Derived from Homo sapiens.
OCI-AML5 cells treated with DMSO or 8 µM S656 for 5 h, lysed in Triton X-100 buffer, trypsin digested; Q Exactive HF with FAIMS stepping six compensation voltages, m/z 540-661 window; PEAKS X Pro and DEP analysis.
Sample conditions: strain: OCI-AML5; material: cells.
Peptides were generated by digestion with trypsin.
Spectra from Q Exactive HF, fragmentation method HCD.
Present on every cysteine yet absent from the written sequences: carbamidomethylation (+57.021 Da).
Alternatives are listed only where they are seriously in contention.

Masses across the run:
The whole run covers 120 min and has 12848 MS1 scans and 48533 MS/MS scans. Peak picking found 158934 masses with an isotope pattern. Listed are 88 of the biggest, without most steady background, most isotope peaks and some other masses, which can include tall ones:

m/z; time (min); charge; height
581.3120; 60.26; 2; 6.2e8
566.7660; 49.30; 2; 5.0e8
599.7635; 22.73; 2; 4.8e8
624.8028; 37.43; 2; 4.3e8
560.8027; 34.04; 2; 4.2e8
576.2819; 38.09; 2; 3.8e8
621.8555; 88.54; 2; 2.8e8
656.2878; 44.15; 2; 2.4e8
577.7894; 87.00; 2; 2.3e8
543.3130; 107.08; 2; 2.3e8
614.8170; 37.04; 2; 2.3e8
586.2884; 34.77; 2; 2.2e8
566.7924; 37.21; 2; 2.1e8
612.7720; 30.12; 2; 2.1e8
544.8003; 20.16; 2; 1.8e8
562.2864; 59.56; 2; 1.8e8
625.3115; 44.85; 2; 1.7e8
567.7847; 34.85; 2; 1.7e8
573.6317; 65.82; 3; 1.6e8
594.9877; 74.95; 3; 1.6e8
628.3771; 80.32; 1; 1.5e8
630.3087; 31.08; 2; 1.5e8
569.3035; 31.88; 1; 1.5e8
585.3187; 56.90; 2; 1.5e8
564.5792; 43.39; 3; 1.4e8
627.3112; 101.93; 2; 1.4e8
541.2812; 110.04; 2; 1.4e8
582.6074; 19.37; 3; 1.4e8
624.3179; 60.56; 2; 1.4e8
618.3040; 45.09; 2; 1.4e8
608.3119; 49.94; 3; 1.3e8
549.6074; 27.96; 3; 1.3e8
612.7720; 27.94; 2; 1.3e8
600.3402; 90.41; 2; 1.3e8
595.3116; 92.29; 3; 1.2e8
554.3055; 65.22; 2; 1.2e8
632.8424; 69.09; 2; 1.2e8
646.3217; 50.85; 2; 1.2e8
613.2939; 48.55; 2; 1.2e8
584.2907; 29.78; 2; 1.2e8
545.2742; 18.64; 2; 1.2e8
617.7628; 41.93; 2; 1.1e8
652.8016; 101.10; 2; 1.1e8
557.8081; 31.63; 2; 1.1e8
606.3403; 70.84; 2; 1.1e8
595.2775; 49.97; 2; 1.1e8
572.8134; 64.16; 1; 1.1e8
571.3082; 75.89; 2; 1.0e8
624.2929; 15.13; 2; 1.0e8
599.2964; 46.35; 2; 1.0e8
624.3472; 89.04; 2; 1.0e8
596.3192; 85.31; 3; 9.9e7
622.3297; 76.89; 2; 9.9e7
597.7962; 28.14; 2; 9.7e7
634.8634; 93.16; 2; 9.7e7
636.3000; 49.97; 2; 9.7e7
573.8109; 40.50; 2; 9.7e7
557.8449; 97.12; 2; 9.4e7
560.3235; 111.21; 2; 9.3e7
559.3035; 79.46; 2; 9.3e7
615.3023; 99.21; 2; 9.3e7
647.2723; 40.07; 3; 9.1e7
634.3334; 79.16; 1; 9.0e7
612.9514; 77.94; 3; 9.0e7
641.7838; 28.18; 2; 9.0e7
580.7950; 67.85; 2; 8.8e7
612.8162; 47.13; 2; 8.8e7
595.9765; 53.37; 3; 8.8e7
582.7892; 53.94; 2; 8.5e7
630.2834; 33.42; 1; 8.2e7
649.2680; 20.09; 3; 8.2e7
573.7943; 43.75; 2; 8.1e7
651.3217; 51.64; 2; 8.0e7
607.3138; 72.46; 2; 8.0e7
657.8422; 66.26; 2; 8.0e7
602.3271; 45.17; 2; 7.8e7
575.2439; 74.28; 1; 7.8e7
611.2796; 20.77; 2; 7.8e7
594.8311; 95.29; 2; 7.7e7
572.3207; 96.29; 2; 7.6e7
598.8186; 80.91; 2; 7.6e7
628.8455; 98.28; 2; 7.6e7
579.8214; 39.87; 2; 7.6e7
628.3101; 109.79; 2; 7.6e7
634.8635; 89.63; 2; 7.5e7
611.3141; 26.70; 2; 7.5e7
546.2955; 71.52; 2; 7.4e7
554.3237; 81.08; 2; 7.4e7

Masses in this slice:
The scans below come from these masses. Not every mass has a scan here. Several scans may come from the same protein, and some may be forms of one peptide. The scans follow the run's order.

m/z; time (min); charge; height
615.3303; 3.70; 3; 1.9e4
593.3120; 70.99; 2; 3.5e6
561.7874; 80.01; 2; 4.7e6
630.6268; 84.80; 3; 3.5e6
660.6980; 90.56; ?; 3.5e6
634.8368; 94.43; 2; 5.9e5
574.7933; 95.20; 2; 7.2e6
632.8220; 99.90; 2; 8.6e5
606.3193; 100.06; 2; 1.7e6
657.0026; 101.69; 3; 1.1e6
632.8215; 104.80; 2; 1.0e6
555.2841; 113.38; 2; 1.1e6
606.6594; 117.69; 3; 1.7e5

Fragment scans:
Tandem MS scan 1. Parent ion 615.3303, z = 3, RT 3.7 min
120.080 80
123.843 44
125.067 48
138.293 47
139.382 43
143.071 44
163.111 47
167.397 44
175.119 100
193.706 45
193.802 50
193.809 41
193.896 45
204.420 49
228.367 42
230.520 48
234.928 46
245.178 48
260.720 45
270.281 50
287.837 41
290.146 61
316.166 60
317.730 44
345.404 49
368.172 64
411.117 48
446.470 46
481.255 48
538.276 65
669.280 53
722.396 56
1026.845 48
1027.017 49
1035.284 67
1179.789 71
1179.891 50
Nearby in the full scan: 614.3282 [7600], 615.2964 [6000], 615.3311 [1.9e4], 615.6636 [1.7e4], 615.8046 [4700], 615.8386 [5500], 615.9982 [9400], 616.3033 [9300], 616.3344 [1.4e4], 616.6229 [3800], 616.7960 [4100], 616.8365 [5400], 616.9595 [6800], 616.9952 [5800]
Peak labels: y1 at 175.119, y2 at 290.146, y5 at 669.280, b3 at 368.172, b4 at 481.255, b5 at 538.276, b7 at 722.396, imm(F) at 120.080
Ranking: {"[Delta:H(2)C(2)]-FGHLGLAINLITYDDR": 0.40}
Protein: Probable ATP-dependent RNA helicase DDX6 (DDX6, P26196), if the peptide is right

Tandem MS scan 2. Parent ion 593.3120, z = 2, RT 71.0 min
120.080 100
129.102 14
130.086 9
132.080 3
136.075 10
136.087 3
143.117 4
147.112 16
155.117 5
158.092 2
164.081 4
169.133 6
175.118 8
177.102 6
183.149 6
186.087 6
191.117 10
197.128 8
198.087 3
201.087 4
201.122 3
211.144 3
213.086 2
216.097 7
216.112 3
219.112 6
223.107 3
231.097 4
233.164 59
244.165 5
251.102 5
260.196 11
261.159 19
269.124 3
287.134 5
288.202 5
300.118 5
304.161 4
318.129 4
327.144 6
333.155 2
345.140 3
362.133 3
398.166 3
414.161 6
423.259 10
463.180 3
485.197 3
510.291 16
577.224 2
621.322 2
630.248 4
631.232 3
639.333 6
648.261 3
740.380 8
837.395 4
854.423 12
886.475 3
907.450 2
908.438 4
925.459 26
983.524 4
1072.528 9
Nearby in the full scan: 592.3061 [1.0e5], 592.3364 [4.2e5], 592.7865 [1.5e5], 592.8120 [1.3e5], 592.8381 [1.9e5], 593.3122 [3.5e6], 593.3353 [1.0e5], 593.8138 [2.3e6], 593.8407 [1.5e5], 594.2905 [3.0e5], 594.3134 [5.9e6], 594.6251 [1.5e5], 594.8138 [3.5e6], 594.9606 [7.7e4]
Peak labels: y1 at 147.112, y2 at 260.196, y3 at 423.259, y4 at 510.291, y5 at 639.333, y6 at 740.380, y7 at 854.423, y8 at 925.459, y9 at 1072.528, b2 at 261.159, y1-H2O at 129.102, y1-NH3 at 130.086, y5-H2O at 621.322, y7-NH3 at 837.395, y8-H2O at 907.450, y8-NH3 at 908.438, a2 at 233.164, int. AN-CO at 158.092, int. AN at 186.087, int. FA-CO at 191.117, int. NT-H2O at 198.087, int. TE-H2O at 213.086, int. NT at 216.097, int. FA at 219.112, int. SY-CO at 223.107, int. TE at 231.097, int. SY at 251.102, int. ANT-H2O at 269.124, int. ANT at 287.134, int. TES-H2O at 300.118, int. TES at 318.129, int. FAN at 333.155, int. NTE at 345.140, imm(F) at 120.080, imm(Y) at 136.075
Ranking: {"IFANTESYLK": 0.99}
Protein: Nuclear cap-binding protein subunit 1 (NCBP1, Q09161)

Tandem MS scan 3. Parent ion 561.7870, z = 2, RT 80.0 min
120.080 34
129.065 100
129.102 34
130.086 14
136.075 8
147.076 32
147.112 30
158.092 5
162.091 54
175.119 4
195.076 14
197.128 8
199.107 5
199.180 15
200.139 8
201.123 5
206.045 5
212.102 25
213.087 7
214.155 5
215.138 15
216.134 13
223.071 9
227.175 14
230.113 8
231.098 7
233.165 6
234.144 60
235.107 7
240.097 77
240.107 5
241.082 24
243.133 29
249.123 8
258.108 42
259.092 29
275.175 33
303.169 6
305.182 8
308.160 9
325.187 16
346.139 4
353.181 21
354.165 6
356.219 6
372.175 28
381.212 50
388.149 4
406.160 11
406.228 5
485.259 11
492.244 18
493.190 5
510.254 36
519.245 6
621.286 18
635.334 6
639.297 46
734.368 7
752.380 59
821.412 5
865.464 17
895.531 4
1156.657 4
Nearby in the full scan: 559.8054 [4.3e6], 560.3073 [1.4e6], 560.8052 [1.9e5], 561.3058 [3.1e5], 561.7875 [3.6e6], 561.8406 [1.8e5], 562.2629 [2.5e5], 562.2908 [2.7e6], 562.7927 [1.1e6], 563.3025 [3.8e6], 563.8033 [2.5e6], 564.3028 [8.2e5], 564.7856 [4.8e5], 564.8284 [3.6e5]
Peak labels: y1 at 147.112, y2 at 234.144, y3 at 381.212, y4 at 510.254, y5 at 639.297, y6 at 752.380, y7 at 865.464, b2 at 258.108, y1-H2O at 129.102, y1-NH3 at 130.086, y2-H2O at 216.134, y4-H2O at 492.244, y5-H2O at 621.286, y6-H2O at 734.368, b2-H2O at 240.097, b2-NH3 at 241.082, b3-H2O at 353.181, b3-NH3 at 354.165, a2 at 230.113, int. IL-CO at 199.180, int. LE-CO at 215.138, int. IL at 227.175, int. EE-CO at 231.098, int. FS at 235.107, int. LE at 243.133, int. EE at 259.092, int. ILE at 356.219, int. LEE at 372.175, int. EEF-H2O at 388.149, int. EEF at 406.160, int. ILEE at 485.259, int. EEFS at 493.190, int. LEEF at 519.245, imm(F) at 120.080
Ranking: {"EQILEEFSK": 0.99}
Protein: Heterogeneous nuclear ribonucleoprotein Q (SYNCRIP, O60506)

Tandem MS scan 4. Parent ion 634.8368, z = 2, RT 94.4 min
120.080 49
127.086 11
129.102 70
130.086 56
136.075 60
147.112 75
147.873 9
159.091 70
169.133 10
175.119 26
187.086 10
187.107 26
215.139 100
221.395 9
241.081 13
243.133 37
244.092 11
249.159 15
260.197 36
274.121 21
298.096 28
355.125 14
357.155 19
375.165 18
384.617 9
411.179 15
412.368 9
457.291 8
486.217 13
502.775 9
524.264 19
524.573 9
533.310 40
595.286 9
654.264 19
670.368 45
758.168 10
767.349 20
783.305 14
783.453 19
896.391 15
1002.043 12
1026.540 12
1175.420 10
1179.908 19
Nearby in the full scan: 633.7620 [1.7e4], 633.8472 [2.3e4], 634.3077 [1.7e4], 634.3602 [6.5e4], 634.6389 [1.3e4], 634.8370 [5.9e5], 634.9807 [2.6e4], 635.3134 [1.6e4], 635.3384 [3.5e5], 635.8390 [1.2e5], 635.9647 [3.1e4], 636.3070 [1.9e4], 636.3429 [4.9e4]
Peak labels: y1 at 147.112, y2 at 260.197, y4 at 533.310, y5 at 670.368, y6 at 783.453, y8 at 1026.540, b2 at 243.133, b4 at 486.217, b7 at 896.391, y1-H2O at 129.102, y1-NH3 at 130.086, a2 at 215.139, int. LHC at 411.179, int. LHCI at 524.264
Ranking: {"IEENLHCIIK": 0.99}
Protein: Nuclear cap-binding protein subunit 1 (NCBP1, Q09161)

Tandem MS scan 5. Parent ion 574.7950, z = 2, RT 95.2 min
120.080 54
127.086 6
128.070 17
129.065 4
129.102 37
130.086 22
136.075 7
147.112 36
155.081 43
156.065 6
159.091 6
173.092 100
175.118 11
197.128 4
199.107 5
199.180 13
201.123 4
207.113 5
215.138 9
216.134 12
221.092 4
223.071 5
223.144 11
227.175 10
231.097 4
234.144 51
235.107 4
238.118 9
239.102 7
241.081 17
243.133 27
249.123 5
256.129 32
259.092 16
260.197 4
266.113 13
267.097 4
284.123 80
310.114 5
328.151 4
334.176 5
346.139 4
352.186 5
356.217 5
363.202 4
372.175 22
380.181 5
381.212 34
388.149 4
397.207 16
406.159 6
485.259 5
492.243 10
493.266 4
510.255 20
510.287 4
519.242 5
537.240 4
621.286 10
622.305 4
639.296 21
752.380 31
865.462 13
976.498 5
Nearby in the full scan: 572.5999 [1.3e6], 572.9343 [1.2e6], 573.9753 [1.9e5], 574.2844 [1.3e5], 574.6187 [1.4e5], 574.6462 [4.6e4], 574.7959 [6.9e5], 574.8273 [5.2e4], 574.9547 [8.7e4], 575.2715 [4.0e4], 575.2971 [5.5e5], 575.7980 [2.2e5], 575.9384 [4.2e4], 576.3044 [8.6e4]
Relative to scan 3, the neutral mass is about 26.02 Da heavier. Shared peaks include that scan's y1, y2, y3, y4, y5, y6 and y7. Moved by the same mass: that scan's b2 to 284.123.
Peak labels: y1 at 147.112, y2 at 234.144, y3 at 381.212, y4 at 510.255, y5 at 639.296, y6 at 752.380, y7 at 865.462, b1 at 156.065, b2 at 284.123, b3 at 397.207, b4 at 510.287, y1-H2O at 129.102, y1-NH3 at 130.086, y2-H2O at 216.134, y3-H2O at 363.202, y4-H2O at 492.243, y5-H2O at 621.286, y8-NH3 at 976.498, b2-H2O at 266.113, b2-NH3 at 267.097, b3-NH3 at 380.181, b4-NH3 at 493.266, b5-NH3 at 622.305, a1 at 128.070, a2 at 256.129, int. IL-CO at 199.180, int. FS-CO at 207.113, int. LE-CO at 215.138, int. IL at 227.175, int. EE-CO at 231.097, int. FS at 235.107, int. EE-H2O at 241.081, int. LE at 243.133, int. EE at 259.092, int. ILE at 356.217, int. LEE at 372.175, int. EEF-H2O at 388.149, int. EEF at 406.159, int. ILEE at 485.259, int. LEEF at 519.242, imm(F) at 120.080
Ranking: {"[Delta:H(2)C(2)]-EQILEEFSK": 0.90}
Protein: Heterogeneous nuclear ribonucleoprotein Q (SYNCRIP, O60506)

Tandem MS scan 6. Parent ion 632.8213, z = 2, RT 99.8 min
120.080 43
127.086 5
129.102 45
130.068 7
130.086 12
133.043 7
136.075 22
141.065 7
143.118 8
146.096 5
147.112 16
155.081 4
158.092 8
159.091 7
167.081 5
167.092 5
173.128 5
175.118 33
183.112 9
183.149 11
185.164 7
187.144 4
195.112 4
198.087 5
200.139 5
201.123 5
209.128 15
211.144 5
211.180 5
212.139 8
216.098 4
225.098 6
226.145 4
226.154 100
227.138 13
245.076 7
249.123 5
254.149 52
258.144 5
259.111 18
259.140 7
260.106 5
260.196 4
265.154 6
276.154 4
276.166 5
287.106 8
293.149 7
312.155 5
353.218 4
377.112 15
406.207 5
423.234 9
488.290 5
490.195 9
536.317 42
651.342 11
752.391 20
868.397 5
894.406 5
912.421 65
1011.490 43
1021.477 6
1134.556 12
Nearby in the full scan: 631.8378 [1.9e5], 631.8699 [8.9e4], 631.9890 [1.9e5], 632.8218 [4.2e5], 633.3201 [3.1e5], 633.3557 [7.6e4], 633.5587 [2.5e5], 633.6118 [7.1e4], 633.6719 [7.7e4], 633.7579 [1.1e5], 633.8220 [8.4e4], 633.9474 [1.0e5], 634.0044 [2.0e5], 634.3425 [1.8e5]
Peak labels: y1 at 175.118, y2 at 276.166, y3 at 423.234, y4 at 536.317, y5 at 651.342, y6 at 752.391, y7 at 912.421, y8 at 1011.490, b1 at 141.065, b2 at 254.149, b3 at 353.218, y1-NH3 at 158.092, y2-NH3 at 259.140, y3-NH3 at 406.207, y7-H2O at 894.406, a2 at 226.154, int. FT at 249.123, int. VC at 260.106, int. CTD at 377.112, int. CTDL at 490.195, imm(F) at 120.080, imm(C(cam)) at 133.043
Ranking: {"[Delta:H(2)C(2)]-NLVCTDLFTR": 0.90}
Protein: Probable ATP-dependent RNA helicase DDX6 (DDX6, P26196)

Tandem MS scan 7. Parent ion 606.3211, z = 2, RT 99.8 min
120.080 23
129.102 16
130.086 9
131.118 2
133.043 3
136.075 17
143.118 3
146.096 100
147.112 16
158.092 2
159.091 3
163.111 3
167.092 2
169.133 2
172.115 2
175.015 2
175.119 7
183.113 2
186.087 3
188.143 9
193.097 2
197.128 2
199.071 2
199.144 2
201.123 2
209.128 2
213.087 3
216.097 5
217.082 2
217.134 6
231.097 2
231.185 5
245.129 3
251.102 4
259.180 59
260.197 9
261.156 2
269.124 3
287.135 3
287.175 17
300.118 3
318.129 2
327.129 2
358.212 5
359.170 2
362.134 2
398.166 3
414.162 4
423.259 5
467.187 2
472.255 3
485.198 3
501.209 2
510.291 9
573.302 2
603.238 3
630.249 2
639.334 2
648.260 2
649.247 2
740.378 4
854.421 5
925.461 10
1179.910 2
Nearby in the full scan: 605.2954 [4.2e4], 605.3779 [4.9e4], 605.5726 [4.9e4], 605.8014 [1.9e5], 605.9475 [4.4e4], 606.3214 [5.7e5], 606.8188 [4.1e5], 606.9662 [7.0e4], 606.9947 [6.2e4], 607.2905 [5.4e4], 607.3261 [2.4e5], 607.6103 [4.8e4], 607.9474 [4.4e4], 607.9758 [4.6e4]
Relative to scan 2, this peptide measures about 26.02 Da heavier. The peaks in common include that scan's y1, y2, y3, y4, y5, y6, y7 and y8. Moved by the same mass: scan 2's b2 to 287.175.
Peak labels: y1 at 147.112, y2 at 260.197, y3 at 423.259, y4 at 510.291, y5 at 639.334, y6 at 740.378, y7 at 854.421, y8 at 925.461, b2 at 287.175, b3 at 358.212, b4 at 472.255, b5 at 573.302, y1-H2O at 129.102, y1-NH3 at 130.086, a2 at 259.180, int. AN-CO at 158.092, int. AN at 186.087, int. ES-H2O at 199.071, int. TE-H2O at 213.087, int. NT at 216.097, int. ES at 217.082, int. TE at 231.097, int. SY at 251.102, int. ANT-H2O at 269.124, int. ANT at 287.135, int. TES-H2O at 300.118, int. TES at 318.129, imm(F) at 120.080, imm(Y) at 136.075
Ranking: {"[Delta:H(2)C(2)]-IFANTESYLK": 0.90}
Protein: Nuclear cap-binding protein subunit 1 (NCBP1, Q09161)

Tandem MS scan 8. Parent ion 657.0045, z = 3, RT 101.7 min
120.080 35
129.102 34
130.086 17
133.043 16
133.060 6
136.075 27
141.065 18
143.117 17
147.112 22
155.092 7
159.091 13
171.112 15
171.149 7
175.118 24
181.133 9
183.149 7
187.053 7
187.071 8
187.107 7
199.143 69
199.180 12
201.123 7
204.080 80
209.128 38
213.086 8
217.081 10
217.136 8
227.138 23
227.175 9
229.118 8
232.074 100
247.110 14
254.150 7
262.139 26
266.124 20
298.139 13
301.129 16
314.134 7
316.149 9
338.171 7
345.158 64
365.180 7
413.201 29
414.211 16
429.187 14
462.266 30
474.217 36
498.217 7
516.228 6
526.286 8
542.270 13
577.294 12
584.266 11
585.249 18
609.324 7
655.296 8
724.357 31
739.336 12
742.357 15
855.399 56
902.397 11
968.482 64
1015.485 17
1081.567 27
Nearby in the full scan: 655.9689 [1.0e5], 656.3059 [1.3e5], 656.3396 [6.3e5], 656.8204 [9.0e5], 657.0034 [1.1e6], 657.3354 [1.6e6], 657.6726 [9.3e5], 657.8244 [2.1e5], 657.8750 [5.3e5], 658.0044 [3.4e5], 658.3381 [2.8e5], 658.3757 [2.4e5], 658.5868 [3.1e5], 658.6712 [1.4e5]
Peak labels: y1 at 147.112, y2 at 262.139, y4 at 474.217, y6 at 739.336, y7 at 902.397, y8 at 1015.485, b2 at 227.138, b4 at 413.201, b5 at 526.286, b7 at 742.357, y1-H2O at 129.102, y1-NH3 at 130.086, y5-H2O at 584.266, y5-NH3 at 585.249, b2-H2O at 209.128, b3-H2O at 338.171, b6-H2O at 609.324, a2 at 199.143, int. TDV-H2O at 298.139, int. TDV at 316.149, int. LYH at 414.211, int. YHQ at 429.187, int. LYHQ at 542.270, imm(Y) at 136.075
Ranking: {"[Delta:H(2)C(2)]-VTEGLTDVILYHQPDDK": 0.90}
Protein: Heterogeneous nuclear ribonucleoprotein Q (SYNCRIP, O60506)

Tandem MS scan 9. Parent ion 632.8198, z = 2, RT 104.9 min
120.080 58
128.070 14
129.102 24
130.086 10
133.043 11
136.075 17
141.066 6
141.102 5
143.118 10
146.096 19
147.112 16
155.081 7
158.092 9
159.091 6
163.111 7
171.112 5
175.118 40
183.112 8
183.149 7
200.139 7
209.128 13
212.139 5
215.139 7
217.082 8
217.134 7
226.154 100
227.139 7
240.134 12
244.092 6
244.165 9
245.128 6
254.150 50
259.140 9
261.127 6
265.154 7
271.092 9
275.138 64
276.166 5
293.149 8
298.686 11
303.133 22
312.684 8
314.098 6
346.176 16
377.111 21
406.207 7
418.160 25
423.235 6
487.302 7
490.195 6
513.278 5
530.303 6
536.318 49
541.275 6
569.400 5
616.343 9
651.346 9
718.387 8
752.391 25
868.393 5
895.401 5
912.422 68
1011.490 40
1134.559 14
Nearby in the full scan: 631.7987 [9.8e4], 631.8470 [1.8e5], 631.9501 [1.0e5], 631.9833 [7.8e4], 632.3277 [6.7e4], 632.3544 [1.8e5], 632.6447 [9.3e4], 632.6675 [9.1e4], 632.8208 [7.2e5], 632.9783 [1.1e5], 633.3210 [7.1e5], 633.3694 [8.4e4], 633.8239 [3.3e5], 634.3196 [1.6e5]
Same precursor as scan 6, but 5 min later. The peaks in common include that scan's y1, y2, y3, y4, y5, y6, y7 and y8.
Peak labels: y1 at 175.118, y2 at 276.166, y3 at 423.235, y4 at 536.318, y5 at 651.346, y6 at 752.391, y7 at 912.422, y8 at 1011.490, b1 at 141.066, b2 at 254.150, y1-NH3 at 158.092, y2-NH3 at 259.140, y3-NH3 at 406.207, y7-NH3 at 895.401, a2 at 226.154, int. TD at 217.082, int. CTD at 377.111, int. CTDL at 490.195, imm(F) at 120.080, imm(C(cam)) at 133.043
Ranking: {"[Delta:H(2)C(2)]-NLVCTDLFTR": 0.90}
Protein: Probable ATP-dependent RNA helicase DDX6 (DDX6, P26196)

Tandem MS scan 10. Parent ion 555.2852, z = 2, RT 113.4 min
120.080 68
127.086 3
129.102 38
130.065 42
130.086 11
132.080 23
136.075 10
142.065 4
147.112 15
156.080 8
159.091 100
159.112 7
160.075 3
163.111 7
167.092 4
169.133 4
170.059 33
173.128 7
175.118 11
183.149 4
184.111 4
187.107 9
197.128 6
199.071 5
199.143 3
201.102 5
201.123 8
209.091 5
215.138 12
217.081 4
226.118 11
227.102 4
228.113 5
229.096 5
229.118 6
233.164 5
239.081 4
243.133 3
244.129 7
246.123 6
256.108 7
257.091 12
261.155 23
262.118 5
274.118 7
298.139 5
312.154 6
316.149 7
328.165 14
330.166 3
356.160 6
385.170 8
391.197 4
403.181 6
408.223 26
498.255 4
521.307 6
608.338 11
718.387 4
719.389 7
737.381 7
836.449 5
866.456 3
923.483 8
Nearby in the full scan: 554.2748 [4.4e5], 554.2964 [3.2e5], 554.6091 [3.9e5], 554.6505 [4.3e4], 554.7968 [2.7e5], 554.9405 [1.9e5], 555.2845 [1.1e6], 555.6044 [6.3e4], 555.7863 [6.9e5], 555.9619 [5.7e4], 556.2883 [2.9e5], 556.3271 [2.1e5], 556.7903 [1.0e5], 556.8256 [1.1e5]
Peak labels: y1 at 147.112, y2 at 261.155, y3 at 408.223, y4 at 521.307, y5 at 608.338, y6 at 737.381, y7 at 836.449, y8 at 923.483, b2 at 274.118, y1-H2O at 129.102, y1-NH3 at 130.086, y2-NH3 at 244.129, y3-NH3 at 391.197, b2-H2O at 256.108, a2 at 246.123, int. SV-CO at 159.112, int. SI-CO at 173.128, int. SV at 187.107, int. ES-H2O at 199.071, int. SI at 201.123, int. ES at 217.081, int. VE at 229.118, int. FN at 262.118, int. SVE-H2O at 298.139, int. ESI-H2O at 312.154, int. SVE at 316.149, int. ESI at 330.166, int. SVES at 403.181, imm(F) at 120.080, imm(W) at 159.091
Ranking: {"WSVESIFNK": 0.99}
Protein: Gamma-parvin (PARVG, Q9HBI0)

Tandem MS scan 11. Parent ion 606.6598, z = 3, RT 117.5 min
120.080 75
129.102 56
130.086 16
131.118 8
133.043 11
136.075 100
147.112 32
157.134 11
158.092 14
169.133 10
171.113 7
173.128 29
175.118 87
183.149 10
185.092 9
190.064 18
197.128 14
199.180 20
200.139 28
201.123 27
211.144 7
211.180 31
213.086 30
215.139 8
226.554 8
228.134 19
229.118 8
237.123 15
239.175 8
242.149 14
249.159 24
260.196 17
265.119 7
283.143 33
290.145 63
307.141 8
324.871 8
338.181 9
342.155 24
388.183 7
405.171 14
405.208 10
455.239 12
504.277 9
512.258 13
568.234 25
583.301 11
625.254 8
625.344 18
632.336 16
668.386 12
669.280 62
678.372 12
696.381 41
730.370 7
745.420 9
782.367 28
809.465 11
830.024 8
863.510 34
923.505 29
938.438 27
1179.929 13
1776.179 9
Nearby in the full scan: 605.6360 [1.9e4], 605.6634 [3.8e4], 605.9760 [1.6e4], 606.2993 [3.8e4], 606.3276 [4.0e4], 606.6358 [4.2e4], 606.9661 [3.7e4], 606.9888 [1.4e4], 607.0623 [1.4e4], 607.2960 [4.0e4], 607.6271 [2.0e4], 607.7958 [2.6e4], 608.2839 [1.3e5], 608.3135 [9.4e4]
Peak labels: y1 at 175.118, y2 at 290.145, y3 at 405.171, y4 at 568.234, y5 at 669.280, y6 at 782.367, b3 at 342.155, b4 at 455.239, b5 at 512.258, b6 at 625.344, b7 at 696.381, b8 at 809.465, b9 at 923.505, y1-NH3 at 158.092, b7-H2O at 678.372, a7 at 668.386, int. LG at 171.113, int. IT-H2O at 197.128, int. IN-CO at 200.139, int. IT at 215.139, int. IN at 228.134, int. TY-CO at 237.123, int. GLA at 242.149, int. TY at 265.119, imm(F) at 120.080, imm(Y) at 136.075
Ranking: {"FGHLGLAINLITYDDR": 0.90}
Protein: Probable ATP-dependent RNA helicase DDX6 (DDX6, P26196)

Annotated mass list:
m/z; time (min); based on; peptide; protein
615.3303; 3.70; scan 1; [Delta:H(2)C(2)]-FGHLGLAINLITYDDR (only a guess); DDX6, if the peptide is right
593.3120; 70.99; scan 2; IFANTESYLK; NCBP1
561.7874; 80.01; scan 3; EQILEEFSK; SYNCRIP
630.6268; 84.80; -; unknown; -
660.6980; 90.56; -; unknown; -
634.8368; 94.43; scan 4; IEENLHCIIK; NCBP1
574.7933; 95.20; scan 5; [Delta:H(2)C(2)]-EQILEEFSK; SYNCRIP
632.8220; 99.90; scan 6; [Delta:H(2)C(2)]-NLVCTDLFTR; DDX6
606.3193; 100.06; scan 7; [Delta:H(2)C(2)]-IFANTESYLK; NCBP1
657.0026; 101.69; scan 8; [Delta:H(2)C(2)]-VTEGLTDVILYHQPDDK; SYNCRIP
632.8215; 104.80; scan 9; [Delta:H(2)C(2)]-NLVCTDLFTR; DDX6
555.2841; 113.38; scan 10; WSVESIFNK; PARVG
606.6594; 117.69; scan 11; FGHLGLAINLITYDDR; DDX6

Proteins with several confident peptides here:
- Scans 2, 4 and 7: 2 peptides of Nuclear cap-binding protein subunit 1 (NCBP1, Q09161). These scans cover residues 195-204 and 314-323 of its 790 residues.
- Scans 3, 5 and 8: 2 peptides of Heterogeneous nuclear ribonucleoprotein Q (SYNCRIP, O60506). These scans cover residues 257-282 of its 623 residues.
- Scans 6, 9 and 11: 2 peptides of Probable ATP-dependent RNA helicase DDX6 (DDX6, P26196). These scans cover residues 387-396 and 428-443 of its 483 residues. Scan 1 may belong here too.